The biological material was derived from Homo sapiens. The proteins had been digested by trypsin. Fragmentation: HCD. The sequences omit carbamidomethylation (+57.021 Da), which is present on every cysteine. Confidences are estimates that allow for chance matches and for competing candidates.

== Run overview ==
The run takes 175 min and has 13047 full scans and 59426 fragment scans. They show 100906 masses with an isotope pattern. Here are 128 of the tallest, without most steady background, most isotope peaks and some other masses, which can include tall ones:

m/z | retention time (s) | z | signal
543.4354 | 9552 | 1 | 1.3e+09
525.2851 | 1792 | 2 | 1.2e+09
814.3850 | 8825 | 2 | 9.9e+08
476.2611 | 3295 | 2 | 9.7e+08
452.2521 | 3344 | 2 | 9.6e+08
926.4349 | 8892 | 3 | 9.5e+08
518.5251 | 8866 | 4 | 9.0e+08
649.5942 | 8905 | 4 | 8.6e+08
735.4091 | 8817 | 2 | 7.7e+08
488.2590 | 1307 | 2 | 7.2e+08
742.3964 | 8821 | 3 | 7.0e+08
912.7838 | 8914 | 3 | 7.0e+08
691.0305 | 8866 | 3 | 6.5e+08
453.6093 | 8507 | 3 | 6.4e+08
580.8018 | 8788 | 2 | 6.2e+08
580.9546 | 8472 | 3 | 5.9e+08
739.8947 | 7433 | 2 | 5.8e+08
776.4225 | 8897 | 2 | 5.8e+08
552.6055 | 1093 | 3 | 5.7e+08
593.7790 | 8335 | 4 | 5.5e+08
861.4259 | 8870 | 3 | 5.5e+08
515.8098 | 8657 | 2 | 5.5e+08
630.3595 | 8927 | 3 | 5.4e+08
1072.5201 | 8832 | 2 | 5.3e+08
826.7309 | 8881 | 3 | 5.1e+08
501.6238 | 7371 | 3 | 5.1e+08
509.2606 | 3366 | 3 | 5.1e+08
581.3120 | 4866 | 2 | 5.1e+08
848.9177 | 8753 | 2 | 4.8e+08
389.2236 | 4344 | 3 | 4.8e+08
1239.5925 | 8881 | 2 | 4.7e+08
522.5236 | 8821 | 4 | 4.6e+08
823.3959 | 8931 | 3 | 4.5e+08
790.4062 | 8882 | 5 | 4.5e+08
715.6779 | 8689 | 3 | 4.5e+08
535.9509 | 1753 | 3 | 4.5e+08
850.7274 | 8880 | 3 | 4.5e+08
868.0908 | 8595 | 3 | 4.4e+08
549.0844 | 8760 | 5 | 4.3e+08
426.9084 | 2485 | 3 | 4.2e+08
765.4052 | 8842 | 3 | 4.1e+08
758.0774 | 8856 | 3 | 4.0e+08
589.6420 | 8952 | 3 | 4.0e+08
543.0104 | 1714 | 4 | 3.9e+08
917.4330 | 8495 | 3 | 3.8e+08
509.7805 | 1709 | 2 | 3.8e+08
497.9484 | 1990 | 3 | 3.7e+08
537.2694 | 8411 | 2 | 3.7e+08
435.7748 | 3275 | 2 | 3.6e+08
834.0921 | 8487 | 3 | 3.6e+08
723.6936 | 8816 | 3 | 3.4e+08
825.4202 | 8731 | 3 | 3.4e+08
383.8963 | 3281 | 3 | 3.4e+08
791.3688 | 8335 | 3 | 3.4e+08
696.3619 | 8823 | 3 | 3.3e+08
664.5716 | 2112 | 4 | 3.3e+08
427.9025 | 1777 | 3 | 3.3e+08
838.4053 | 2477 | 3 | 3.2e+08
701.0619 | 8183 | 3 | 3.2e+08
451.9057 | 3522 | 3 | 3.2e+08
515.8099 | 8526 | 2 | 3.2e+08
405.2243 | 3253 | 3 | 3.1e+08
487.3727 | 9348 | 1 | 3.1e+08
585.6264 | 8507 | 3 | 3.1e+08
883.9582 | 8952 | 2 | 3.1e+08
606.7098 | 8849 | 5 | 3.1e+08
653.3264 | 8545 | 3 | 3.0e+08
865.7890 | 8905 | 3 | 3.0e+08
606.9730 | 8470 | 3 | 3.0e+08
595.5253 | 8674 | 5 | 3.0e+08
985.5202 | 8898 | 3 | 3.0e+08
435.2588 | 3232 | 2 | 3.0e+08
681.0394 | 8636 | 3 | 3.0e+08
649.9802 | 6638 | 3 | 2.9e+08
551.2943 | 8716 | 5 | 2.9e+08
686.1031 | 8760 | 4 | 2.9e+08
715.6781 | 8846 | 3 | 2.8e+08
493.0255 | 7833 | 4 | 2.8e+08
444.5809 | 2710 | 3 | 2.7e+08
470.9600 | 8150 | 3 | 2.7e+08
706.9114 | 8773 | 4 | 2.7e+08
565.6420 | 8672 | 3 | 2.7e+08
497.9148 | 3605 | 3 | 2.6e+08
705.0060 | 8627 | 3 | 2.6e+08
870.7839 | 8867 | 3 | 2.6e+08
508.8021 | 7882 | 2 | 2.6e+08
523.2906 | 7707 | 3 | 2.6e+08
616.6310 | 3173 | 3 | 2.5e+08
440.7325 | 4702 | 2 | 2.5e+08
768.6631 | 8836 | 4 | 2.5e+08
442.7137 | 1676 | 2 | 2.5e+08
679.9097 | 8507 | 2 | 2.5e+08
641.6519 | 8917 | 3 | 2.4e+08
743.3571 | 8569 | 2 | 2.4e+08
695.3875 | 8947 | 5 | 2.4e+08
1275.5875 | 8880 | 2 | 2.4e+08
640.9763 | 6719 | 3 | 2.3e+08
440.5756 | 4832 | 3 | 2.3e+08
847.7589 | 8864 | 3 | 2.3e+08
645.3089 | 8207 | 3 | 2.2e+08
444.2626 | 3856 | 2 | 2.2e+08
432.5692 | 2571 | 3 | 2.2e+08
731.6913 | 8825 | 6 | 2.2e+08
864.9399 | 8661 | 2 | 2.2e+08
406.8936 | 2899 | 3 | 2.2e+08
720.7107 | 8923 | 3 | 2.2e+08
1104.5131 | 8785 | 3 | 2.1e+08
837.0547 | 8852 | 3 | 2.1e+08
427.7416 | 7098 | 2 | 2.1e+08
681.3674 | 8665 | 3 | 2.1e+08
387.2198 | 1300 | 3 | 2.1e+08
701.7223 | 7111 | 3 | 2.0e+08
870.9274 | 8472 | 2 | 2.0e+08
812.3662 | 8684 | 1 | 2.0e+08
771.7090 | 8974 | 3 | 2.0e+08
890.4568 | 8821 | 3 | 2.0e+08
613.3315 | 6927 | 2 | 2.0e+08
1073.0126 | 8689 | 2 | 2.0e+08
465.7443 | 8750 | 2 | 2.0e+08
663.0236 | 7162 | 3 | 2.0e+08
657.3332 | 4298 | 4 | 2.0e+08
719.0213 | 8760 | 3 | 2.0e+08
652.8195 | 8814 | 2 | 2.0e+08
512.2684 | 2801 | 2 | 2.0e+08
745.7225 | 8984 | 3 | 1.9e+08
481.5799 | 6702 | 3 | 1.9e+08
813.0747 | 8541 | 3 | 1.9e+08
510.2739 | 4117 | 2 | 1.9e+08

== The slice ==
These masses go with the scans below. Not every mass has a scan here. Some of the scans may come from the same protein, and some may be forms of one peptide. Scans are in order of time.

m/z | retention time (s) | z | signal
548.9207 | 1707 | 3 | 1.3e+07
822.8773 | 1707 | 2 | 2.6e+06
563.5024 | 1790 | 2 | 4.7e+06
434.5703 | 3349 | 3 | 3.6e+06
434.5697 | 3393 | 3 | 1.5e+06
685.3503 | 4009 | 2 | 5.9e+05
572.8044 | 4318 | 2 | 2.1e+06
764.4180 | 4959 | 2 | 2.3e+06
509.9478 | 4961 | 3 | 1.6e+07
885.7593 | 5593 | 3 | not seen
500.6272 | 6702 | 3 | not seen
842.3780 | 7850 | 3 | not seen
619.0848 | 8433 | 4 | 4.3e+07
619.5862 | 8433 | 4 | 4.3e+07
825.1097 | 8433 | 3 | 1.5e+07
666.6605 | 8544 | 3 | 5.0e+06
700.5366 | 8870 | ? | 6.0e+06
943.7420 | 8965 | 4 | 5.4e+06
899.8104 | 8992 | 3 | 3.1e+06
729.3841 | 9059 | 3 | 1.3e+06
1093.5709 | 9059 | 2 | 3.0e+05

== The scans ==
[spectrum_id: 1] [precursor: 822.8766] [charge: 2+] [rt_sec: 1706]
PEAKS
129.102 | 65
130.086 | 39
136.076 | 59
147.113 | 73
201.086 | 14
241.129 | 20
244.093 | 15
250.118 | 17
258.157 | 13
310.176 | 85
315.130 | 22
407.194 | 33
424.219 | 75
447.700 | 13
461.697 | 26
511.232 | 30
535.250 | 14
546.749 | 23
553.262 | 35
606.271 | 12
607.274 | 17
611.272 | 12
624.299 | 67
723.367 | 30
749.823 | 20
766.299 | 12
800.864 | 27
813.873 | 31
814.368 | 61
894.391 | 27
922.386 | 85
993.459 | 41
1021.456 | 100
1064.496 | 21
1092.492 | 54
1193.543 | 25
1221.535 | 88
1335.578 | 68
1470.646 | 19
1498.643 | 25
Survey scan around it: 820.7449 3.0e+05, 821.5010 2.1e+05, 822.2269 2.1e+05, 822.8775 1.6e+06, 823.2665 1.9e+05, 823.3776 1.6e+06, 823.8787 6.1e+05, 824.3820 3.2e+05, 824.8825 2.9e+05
Best match: TRCTSCGVVAENYK, probability 0.99
Fragment ions: {"b9": 1021.456, "b11": 1221.535, "b8": 922.386, "y2": 310.176, "y3": 424.219, "y1": 147.113, "b12": 1335.578, "y5": 624.299, "y1-18": 129.102, "p-17^2+": 814.368, "Y immonium": 136.076, "b10": 1092.492, "a9": 993.459, "y1-17": 130.086, "y4": 553.262, "y3-17": 407.194, "p-18^2+": 813.873, "y6": 723.367, "b9^2+": 511.232, "a8": 894.391, "b8^2+": 461.697, "a11": 1193.543, "b13": 1498.643, "b10^2+": 546.749, "int AEN": 315.130, "a10": 1064.496, "b2-17": 241.129, "b13^2+": 749.823, "a13": 1470.646, "y5-17": 607.274, "int EN": 244.093, "int AE": 201.086, "y4-18": 535.250, "b2": 258.157, "b5": 606.271, "b6": 766.299, "b11^2+": 611.272}

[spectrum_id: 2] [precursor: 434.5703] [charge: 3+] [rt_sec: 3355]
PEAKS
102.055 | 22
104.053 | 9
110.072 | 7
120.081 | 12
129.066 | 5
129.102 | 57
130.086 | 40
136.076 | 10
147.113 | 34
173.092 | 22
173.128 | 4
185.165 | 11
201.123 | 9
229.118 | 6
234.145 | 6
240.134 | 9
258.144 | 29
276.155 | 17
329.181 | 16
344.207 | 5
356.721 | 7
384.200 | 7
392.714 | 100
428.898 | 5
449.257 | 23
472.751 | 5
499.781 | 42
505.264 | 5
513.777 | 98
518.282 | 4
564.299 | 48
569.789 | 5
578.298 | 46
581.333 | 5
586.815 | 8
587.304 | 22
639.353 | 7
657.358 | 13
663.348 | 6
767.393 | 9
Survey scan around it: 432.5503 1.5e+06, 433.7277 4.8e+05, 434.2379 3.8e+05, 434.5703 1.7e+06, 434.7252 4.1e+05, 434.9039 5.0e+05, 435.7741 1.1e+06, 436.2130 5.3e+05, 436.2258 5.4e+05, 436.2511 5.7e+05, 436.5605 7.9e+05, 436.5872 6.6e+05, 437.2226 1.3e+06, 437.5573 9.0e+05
Best match: RVRWADLEEK, probability 0.90
Fragment ions: {"b6^2+": 392.714, "b8^2+": 513.777, "y1-18": 129.102, "y9-18^2+": 564.299, "b9^2+": 578.298, "y1-17": 130.086, "y1": 147.113, "y2-18": 258.144, "b7^2+": 449.257, "E immonium": 102.055, "y2": 276.155, "b2-17^2+": 120.081, "int DL-28": 201.123, "b6-17": 767.393, "b6-17^2+": 384.200, "int DL": 229.118, "b8-17^2+": 505.264, "p-17^3+": 428.898, "b4-17": 581.333, "b9-17^2+": 569.789, "y4": 518.282}

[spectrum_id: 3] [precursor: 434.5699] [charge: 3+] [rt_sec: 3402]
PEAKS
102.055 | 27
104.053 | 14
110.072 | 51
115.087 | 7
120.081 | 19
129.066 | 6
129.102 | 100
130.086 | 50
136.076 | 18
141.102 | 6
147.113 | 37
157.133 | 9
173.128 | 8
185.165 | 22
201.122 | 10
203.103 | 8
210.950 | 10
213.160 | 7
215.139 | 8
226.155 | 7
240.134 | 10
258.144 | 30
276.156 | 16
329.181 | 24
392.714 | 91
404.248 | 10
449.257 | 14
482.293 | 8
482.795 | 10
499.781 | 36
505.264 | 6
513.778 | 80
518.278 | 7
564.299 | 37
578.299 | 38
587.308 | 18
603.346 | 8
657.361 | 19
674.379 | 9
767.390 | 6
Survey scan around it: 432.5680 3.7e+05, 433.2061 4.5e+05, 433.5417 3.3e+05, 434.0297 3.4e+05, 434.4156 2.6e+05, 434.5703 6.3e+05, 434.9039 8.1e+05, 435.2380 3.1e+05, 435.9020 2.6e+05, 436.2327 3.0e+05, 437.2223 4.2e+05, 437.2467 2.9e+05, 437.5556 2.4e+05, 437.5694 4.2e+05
The same precursor as scan 2. Recurring here: that scan's b6^2+, b7^2+, b8^2+, b9^2+, y1, y2 and y4.
Best match: RVRWADLEEK, probability 0.90
Fragment ions: {"y1-18": 129.102, "b6^2+": 392.714, "b8^2+": 513.778, "y1-17": 130.086, "b9^2+": 578.299, "y9-18^2+": 564.299, "y1": 147.113, "y2-18": 258.144, "E immonium": 102.055, "b2-17^2+": 120.081, "y2": 276.156, "b7^2+": 449.257, "y3^2+": 203.103, "y4": 518.278, "b6-17": 767.390, "b8-17^2+": 505.264}

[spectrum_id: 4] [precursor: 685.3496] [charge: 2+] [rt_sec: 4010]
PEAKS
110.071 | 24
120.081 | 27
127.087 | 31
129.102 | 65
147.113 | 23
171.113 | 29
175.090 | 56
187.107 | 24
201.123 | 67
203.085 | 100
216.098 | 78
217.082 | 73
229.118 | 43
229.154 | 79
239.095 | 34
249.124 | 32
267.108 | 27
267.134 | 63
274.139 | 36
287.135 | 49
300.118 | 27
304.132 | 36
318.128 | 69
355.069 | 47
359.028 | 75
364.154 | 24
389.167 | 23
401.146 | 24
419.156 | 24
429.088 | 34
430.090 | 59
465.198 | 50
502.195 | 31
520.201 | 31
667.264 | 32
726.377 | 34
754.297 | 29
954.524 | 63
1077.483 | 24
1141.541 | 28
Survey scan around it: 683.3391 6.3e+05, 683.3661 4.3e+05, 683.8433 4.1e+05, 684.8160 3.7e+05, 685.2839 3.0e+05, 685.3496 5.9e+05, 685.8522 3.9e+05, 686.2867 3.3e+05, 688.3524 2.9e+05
Best match: SQAEPLSGNKEPL, probability 0.70
Fragment ions: {"y2": 229.154, "b2": 216.098, "y9": 954.524, "b3": 287.135, "y7-18": 726.377, "b11": 1141.541}

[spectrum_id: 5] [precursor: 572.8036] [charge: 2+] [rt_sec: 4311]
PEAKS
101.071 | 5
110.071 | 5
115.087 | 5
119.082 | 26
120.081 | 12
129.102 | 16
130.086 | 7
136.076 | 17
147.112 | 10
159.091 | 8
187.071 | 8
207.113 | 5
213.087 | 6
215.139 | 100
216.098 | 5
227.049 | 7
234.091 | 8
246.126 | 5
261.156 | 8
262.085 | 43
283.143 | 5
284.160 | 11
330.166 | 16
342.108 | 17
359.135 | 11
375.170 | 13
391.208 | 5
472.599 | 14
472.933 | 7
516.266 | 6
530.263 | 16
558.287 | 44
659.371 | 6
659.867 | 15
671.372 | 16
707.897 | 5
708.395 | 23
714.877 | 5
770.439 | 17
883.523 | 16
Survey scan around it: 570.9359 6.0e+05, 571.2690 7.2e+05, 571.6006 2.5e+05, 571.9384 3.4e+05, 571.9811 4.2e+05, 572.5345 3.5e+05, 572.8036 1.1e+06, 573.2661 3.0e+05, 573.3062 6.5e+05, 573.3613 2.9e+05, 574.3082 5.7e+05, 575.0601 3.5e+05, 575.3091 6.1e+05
Best match: TCIVLPAENK, probability 0.99
Fragment ions: {"y5": 558.287, "b2": 262.085, "y7": 770.439, "y1-18": 129.102, "y8": 883.523, "y6": 671.372, "b3": 375.170, "y1": 147.112, "y2": 261.156, "a2": 234.091, "y1-17": 130.086}

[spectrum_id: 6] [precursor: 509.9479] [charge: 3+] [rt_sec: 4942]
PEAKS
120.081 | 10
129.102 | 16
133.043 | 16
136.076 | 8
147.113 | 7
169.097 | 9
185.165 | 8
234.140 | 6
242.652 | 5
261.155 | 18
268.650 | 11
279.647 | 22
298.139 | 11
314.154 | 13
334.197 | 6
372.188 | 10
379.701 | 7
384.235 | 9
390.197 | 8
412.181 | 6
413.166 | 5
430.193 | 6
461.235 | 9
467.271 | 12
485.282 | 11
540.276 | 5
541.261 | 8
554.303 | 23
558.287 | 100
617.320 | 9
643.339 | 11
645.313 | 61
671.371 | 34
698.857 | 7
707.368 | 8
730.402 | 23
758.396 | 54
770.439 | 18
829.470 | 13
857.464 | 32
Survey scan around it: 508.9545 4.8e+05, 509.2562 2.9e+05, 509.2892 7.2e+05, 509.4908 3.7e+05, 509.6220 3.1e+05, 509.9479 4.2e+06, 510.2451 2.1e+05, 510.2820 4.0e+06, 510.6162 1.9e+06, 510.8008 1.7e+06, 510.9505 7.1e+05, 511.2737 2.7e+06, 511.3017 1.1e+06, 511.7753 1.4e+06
Compared with scan 5, this peptide measures about 383.23 Da heavier. The peaks in common include scan 5's y1, y2, y5, y6 and y7. Moved by the same mass: that scan's b2 to 645.313 (b6 here), b3 to 758.396 (b7 here).
Best match: RAGVTCIVLPAENK, probability 0.99
Fragment ions: {"y5": 558.287, "b6": 645.313, "b7": 758.396, "y6": 671.371, "b8": 857.464, "a7": 730.402, "y5^2+": 279.647, "y7": 770.439, "y2": 261.155, "C(cam) immonium": 133.043, "y1-18": 129.102, "a8": 829.470, "b6-18^2+": 314.154, "b5-18": 467.271, "int PAE": 298.139, "b5": 485.282, "y3-18": 372.188, "y4": 461.235, "a6": 617.320, "b4": 384.235, "int PA": 169.097, "y3": 390.197, "y5-17": 541.261, "y1": 147.113, "b7^2+": 379.701, "int PAEN": 412.181, "b5-18^2+": 234.140, "y5-18": 540.276}

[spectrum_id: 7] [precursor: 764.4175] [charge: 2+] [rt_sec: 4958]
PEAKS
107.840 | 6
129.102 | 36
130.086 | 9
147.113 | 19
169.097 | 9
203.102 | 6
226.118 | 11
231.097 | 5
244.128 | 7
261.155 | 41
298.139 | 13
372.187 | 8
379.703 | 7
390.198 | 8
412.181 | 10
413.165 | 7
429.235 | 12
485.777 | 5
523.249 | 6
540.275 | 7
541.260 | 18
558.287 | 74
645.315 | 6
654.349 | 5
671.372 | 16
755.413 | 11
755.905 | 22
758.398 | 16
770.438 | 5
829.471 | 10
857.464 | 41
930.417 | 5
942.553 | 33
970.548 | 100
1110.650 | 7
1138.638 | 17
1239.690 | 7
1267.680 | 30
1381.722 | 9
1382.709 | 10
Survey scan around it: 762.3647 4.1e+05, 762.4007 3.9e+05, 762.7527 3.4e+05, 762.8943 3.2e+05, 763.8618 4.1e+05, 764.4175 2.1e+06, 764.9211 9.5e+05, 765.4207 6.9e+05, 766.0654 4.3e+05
The same neutral mass as scan 6, in a different charge state and at about the same time. The peaks in common include that scan's b7^2+, b8, y1, y2, y3, y5, y6 and y7.
Best match: RAGVTCIVLPAENK, probability 0.99
Fragment ions: {"b9": 970.548, "y5": 558.287, "y2": 261.155, "b8": 857.464, "y1-18": 129.102, "a9": 942.553, "b12": 1267.680, "p-17^2+": 755.905, "y1": 147.113, "y5-17": 541.260, "b11": 1138.638, "y6": 671.372, "b7": 758.398, "int PAE": 298.139, "b8^2+": 429.235, "p-18^2+": 755.413, "int PAEN": 412.181, "a8": 829.471, "y1-17": 130.086, "int PA": 169.097, "b13": 1381.722, "y3-18": 372.187, "y3": 390.198, "a12": 1239.690, "y2-17": 244.128, "b7^2+": 379.703, "a11": 1110.650, "y5-18": 540.275, "b6": 645.315, "y6-17": 654.349, "b9^2+": 485.777, "y7": 770.438}

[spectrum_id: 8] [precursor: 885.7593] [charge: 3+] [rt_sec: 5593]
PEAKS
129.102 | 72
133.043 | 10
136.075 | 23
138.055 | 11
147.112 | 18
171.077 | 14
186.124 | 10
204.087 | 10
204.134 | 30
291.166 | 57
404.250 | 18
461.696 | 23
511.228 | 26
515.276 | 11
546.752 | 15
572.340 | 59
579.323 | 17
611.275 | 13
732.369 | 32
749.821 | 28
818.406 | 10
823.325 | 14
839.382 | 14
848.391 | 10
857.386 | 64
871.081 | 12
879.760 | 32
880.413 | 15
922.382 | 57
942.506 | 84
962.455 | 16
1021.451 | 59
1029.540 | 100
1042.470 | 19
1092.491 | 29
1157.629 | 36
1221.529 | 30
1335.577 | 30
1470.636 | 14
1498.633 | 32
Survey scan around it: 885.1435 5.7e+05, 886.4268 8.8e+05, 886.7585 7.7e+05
Relative to scan 1, the neutral mass is about 1010.52 Da heavier. Recurring here: scan 1's b10, b10^2+, b11, b11^2+, b12, b13, b13^2+ and y1.
Best match: TRCTSCGVVAENYKSPICPALSGK, probability 0.99
Fragment ions: {"y10": 1029.540, "y9": 942.506, "y1-18": 129.102, "b15^2+": 857.386, "y6": 572.340, "b9": 1021.451, "b8": 922.382, "y3": 291.166, "y11": 1157.629, "b13": 1498.633, "y7": 732.369, "p-18^3+": 879.760, "b11": 1221.529, "y2": 204.134, "b12": 1335.577, "b10": 1092.491, "b13^2+": 749.821, "b9^2+": 511.228, "Y immonium": 136.075, "b8^2+": 461.696, "b18^2+": 1042.470, "y4": 404.250, "y1": 147.112, "y11^2+": 579.323, "b17^2+": 962.455, "b10^2+": 546.752, "b7": 823.325, "a13": 1470.636, "b11^2+": 611.275, "y10^2+": 515.276, "C(cam) immonium": 133.043, "y2-18": 186.124, "b15-18^2+": 848.391}

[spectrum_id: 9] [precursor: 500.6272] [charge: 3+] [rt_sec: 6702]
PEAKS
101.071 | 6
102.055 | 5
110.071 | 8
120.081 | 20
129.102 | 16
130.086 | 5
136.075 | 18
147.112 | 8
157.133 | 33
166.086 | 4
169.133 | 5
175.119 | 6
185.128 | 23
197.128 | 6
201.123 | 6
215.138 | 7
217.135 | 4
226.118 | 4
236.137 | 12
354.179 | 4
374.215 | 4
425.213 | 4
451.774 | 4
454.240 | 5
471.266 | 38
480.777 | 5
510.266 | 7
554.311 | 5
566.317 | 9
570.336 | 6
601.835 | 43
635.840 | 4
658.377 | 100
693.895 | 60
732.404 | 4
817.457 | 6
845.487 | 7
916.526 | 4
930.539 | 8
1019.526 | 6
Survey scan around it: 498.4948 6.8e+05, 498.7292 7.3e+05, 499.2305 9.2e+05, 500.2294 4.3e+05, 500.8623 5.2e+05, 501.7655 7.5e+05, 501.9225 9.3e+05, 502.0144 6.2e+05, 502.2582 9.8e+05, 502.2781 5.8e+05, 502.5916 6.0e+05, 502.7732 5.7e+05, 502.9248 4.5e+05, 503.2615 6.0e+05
Best match: LAIAERYLVPQAR, probability 0.99
Fragment ions: {"y11^2+": 658.377, "y12^2+": 693.895, "y10^2+": 601.835, "y4": 471.266, "a2": 157.133, "b2": 185.128, "Y immonium": 136.075, "y4^2+": 236.137, "y9^2+": 566.317, "b8": 930.539, "b7": 817.457, "y5": 570.336, "y1": 175.119, "int VP": 197.128, "Q immonium": 101.071, "E immonium": 102.055, "y4-17": 454.240, "int VP-28": 169.133, "int PQ": 226.118, "y3": 374.215}

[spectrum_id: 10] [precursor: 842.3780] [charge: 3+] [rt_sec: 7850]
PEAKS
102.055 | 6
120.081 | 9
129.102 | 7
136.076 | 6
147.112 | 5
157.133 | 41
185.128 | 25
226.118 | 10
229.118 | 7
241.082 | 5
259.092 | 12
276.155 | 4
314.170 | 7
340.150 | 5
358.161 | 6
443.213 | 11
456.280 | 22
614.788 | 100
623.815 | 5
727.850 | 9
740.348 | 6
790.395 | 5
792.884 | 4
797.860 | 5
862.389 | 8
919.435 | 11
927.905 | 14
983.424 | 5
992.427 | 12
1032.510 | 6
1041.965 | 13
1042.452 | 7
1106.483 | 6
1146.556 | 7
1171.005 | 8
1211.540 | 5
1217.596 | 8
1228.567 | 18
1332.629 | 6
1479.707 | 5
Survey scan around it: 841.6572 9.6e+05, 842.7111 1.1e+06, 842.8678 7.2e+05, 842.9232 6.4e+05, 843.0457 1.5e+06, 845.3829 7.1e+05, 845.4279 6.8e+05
Best match: AIEEVEMEDFDANIEEQKEEK, probability 0.99
Fragment ions: {"a2": 157.133, "b2": 185.128, "y15^2+": 927.905, "y17^2+": 1041.965, "y16^2+": 992.427, "int EE": 259.092, "y7": 919.435, "b4": 443.213, "F immonium": 120.081, "y14^2+": 862.389, "y10": 1217.596, "y19^2+": 1171.005, "int EV": 229.118, "y1-18": 129.102, "b3": 314.170, "y9": 1146.556, "int EEV": 358.161, "E immonium": 102.055, "y11": 1332.629, "y12^2+": 740.348, "y18^2+": 1106.483, "y8": 1032.510, "y1": 147.112, "y16-18^2+": 983.424, "int EEV-18": 340.150, "y12": 1479.707, "y6": 790.395, "y13^2+": 797.860, "int EE-18": 241.082, "y2": 276.155}

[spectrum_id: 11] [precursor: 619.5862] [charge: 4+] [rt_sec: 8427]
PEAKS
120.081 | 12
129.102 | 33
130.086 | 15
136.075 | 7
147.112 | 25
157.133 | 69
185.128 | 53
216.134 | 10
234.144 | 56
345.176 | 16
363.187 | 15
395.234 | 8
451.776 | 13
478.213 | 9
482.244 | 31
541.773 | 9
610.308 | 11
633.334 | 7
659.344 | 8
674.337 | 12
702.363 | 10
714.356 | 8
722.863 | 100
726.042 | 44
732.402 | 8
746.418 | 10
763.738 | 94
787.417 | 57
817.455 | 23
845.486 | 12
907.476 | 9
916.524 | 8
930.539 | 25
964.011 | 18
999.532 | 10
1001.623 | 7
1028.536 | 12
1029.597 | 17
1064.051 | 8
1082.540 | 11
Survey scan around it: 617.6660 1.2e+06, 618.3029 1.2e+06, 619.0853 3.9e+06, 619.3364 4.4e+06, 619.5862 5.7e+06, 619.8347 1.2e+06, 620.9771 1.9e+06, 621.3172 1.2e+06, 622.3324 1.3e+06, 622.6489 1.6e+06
Best match: LAIAERYLVPQARALCGLDESK with an M+2 precursor, probability 0.99
Fragment ions: {"y13^2+": 722.863, "y20^3+": 763.738, "a2": 157.133, "y21^3+": 787.417, "y2": 234.144, "b2": 185.128, "y19^3+": 726.042, "y1-18": 129.102, "y13^3+": 482.244, "y1": 147.112, "b8": 930.539, "b7": 817.455, "b9": 1029.597, "y3-18": 345.176, "y3": 363.187, "y1-17": 130.086, "y12^2+": 674.337, "y11^2+": 610.308, "y2-18": 216.134, "y18^3+": 702.363, "y4": 478.213, "y13-17^2+": 714.356, "y17^3+": 659.344, "Y immonium": 136.075}

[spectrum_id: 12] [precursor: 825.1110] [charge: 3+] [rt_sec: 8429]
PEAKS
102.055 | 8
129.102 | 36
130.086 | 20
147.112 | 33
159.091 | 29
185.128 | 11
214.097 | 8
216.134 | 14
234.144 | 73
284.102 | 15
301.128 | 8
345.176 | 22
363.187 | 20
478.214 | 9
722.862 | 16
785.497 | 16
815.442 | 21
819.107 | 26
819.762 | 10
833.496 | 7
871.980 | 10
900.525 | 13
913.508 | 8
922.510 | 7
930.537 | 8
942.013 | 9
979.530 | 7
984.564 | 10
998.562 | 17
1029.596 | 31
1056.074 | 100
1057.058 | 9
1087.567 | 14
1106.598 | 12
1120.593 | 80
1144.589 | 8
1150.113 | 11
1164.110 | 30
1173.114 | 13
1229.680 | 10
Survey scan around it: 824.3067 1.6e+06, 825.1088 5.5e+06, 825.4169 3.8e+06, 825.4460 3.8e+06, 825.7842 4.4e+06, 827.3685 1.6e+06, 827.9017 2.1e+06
Against scan 9, this peptide measures about 973.45 Da heavier. The peaks in common include scan 9's b2 and b8. Moved by the same mass, divided by the ion's charge: that scan's y4^2+ to 722.862 (y13^2+ here).
Best match: LAIAERYLVPQARALCGLDESK, probability 0.90
Fragment ions: {"b19^2+": 1056.074, "b20^2+": 1120.593, "y2": 234.144, "y1-18": 129.102, "y1": 147.112, "b21^2+": 1164.110, "p-18^3+": 819.107, "y3-18": 345.176, "y3": 363.187, "y1-17": 130.086, "b18^2+": 998.562, "y13^2+": 722.862, "y2-18": 216.134, "b2": 185.128, "y4": 478.214, "b17^2+": 942.013, "E immonium": 102.055, "b16^2+": 913.508, "b8": 930.537, "b15^2+": 833.496}

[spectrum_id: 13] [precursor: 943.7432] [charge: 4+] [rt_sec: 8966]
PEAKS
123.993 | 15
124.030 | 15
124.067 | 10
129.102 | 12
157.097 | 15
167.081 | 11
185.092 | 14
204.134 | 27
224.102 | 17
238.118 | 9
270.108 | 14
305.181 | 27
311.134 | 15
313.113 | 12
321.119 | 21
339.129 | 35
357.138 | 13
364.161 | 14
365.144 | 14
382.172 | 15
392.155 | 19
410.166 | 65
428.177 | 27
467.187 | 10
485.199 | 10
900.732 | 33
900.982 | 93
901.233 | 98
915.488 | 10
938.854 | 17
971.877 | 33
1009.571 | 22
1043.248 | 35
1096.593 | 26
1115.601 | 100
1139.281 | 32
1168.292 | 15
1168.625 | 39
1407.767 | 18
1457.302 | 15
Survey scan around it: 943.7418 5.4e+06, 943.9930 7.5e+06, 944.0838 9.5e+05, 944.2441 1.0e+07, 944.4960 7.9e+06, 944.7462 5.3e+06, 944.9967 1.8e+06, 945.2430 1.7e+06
Best match: DGPSAGCTIVTALLSLAMGRPVRQNLAMTGEVSLTGK, probability 0.90
Fragment ions: {"y32^3+": 1115.601, "y17^2+": 900.982, "b5-18": 410.166, "y34^3+ isotope": 1168.625, "y30^3+": 1043.248, "b4-18": 339.129, "y35^4+": 900.732, "y28^3+": 971.877, "y33^3+": 1139.281, "y3": 305.181, "y2": 204.134, "b5": 428.177, "y31^3+": 1096.593, "y29^3+": 1009.571, "y27^2+": 1407.767, "y27^3+": 938.854, "y34^3+": 1168.292, "int PS-28": 157.097, "y28^2+": 1457.302, "int PS": 185.092, "b3": 270.108, "b4": 357.138, "y1-18": 129.102, "int PS-18": 167.081, "b6": 485.199, "b6-18": 467.187}

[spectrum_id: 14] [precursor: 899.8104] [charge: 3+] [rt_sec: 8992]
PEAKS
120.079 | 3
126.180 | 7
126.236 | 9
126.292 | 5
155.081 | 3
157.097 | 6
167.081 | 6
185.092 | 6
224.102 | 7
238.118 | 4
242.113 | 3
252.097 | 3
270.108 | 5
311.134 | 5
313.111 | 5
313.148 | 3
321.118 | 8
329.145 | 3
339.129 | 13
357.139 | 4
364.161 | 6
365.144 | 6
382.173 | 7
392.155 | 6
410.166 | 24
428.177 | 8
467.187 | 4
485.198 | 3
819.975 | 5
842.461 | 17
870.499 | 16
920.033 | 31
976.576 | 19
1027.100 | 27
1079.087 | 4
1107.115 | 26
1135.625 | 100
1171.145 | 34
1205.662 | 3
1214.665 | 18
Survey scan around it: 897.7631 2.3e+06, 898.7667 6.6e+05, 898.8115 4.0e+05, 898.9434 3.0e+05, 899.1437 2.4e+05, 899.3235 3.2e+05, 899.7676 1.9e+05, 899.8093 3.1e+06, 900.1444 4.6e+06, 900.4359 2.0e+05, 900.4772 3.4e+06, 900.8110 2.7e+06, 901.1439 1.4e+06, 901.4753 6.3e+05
Against scan 13, this peptide measures about 1074.53 Da lighter. Shared peaks include scan 13's b3, b4, b5 and b6. Shifted by that mass, divided by the ion's charge: that scan's y27^2+ to 870.499 (y16^2+ here), y28^2+ to 920.033 (y17^2+ here).
Best match: DGPSAGCTIVTALLSLAMGRPVRQNL, probability 0.90
Fragment ions: {"y21^2+": 1135.625, "y22^2+": 1171.145, "y17^2+": 920.033, "y19^2+": 1027.100, "y20^2+": 1107.115, "b5-18": 410.166, "y18^2+": 976.576, "y23^2+": 1214.665, "y24^3+": 842.461, "y16^2+": 870.499, "b4-18": 339.129, "b5": 428.177, "int PS": 185.092, "int PS-28": 157.097, "int PS-18": 167.081, "b3": 270.108, "y15^2+": 819.975, "b6-18": 467.187, "b4": 357.139, "b6": 485.198, "int GP": 155.081, "a3": 242.113, "b3-18": 252.097, "y23-18^2+": 1205.662, "a4": 329.145, "int GPSA": 313.148}

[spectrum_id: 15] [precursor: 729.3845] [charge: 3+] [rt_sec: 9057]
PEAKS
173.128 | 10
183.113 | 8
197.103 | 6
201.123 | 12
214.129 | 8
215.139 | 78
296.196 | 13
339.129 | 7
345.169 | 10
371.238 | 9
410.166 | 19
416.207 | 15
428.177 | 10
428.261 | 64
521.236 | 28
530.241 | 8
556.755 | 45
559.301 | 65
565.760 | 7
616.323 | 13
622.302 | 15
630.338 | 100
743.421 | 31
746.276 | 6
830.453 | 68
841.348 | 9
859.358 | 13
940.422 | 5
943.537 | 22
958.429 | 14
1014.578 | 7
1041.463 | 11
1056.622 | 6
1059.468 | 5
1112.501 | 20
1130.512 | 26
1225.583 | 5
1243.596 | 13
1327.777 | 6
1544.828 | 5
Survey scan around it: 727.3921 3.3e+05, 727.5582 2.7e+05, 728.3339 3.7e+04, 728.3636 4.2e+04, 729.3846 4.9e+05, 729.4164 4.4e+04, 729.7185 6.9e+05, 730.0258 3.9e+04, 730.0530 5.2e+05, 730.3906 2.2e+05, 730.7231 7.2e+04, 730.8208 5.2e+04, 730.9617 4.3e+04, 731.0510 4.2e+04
Best match: DGPSAGCTIVTALLSLAMGRPV, probability 0.99
Fragment ions: {"y6": 630.338, "y2": 215.139, "y8": 830.453, "y5": 559.301, "y4": 428.261, "y7": 743.421, "b12": 1130.512, "y9": 943.537, "b12-18": 1112.501, "b5-18": 410.166, "int AMGR": 416.207, "b10": 958.429, "b9": 859.358, "b13": 1243.596, "int VT": 201.123, "b11-18": 1041.463, "b5": 428.177, "int MGR": 345.169, "int VT-28": 173.128, "y3": 371.238, "b9-18": 841.348, "int VT-18": 183.113, "int GR": 214.129, "b4-18": 339.129, "y13": 1327.777, "b8": 746.276, "y10": 1056.622, "b11": 1059.468, "b13-18": 1225.583, "b10-18": 940.422}

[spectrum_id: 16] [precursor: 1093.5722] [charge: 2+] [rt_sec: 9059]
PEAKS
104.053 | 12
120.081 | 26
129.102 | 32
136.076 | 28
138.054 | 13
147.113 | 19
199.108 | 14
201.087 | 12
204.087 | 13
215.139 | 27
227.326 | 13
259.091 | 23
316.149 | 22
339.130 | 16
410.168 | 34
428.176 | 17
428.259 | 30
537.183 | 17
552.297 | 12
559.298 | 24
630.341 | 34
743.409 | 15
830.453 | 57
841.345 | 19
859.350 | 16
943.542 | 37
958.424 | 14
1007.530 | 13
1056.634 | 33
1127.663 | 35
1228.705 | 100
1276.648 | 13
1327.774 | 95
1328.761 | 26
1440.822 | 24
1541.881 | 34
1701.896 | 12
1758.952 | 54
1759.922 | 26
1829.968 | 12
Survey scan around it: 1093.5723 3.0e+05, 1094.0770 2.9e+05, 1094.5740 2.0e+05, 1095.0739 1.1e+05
Same neutral mass as scan 15, at another charge and at about the same time. Recurring here: scan 15's y4, y5, y6, y7, y8, y9, y10 and y13.
Best match: DGPSAGCTIVTALLSLAMGRPV, probability 0.99
Fragment ions: {"y12": 1228.705, "y13": 1327.774, "y8": 830.453, "y17": 1758.952, "y9": 943.542, "y11": 1127.663, "y6": 630.341, "b5-18": 410.168, "y15": 1541.881, "y10": 1056.634, "y4": 428.259, "y2": 215.139, "y5": 559.298, "b9-18": 841.345, "b5": 428.176, "b4-18": 339.130, "b9": 859.350, "y7": 743.409, "b10": 958.424, "y20^2+": 1007.530, "M immonium": 104.053, "y18": 1829.968}

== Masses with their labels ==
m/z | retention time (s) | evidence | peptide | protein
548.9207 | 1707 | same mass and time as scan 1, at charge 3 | TRCTSCGVVAENYK | SIRT5
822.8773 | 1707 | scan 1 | TRCTSCGVVAENYK | SIRT5
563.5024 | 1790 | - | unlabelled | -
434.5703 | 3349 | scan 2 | RVRWADLEEK | YLPM1
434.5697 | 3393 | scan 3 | RVRWADLEEK | YLPM1
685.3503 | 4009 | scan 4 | SQAEPLSGNKEPL (uncertain) | YLPM1, if the peptide is right
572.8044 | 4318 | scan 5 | TCIVLPAENK | LONP1
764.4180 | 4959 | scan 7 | RAGVTCIVLPAENK | LONP1
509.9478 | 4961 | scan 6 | RAGVTCIVLPAENK | LONP1
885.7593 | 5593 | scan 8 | TRCTSCGVVAENYKSPICPALSGK | SIRT5
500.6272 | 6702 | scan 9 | LAIAERYLVPQAR | LONP1
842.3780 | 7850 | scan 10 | AIEEVEMEDFDANIEEQKEEK | YLPM1
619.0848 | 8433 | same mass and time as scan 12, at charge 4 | LAIAERYLVPQARALCGLDESK | LONP1
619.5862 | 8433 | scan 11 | LAIAERYLVPQARALCGLDESK with an M+2 precursor | LONP1
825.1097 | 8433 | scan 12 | LAIAERYLVPQARALCGLDESK | LONP1
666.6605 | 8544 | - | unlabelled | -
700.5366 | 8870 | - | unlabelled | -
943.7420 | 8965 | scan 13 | DGPSAGCTIVTALLSLAMGRPVRQNLAMTGEVSLTGK | LONP1
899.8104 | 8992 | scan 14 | DGPSAGCTIVTALLSLAMGRPVRQNL | LONP1
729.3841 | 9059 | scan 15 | DGPSAGCTIVTALLSLAMGRPV | LONP1
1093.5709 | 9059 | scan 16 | DGPSAGCTIVTALLSLAMGRPV | LONP1

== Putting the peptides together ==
- Scans 1 and 8: 2 peptides of NAD-dependent protein deacylase sirtuin-5, mitochondrial (SIRT5, Q9NXA8). These scans cover residues 164-187 of its 310 residues.
- Scans 2, 3 and 10: 2 peptides of YLP motif-containing protein 1 (YLPM1, P49750). These scans cover residues 2007-2027 and 2098-2107 of its 2146 residues. Scan 4 may belong here too.
- Scans 5, 6, 7, 9, 11, 12, 13, 14, 15 and 16: 7 peptides of Lon protease homolog, mitochondrial (LONP1, P36776). These scans cover residues 667-688, 852-888 and 904-917 of its 959 residues.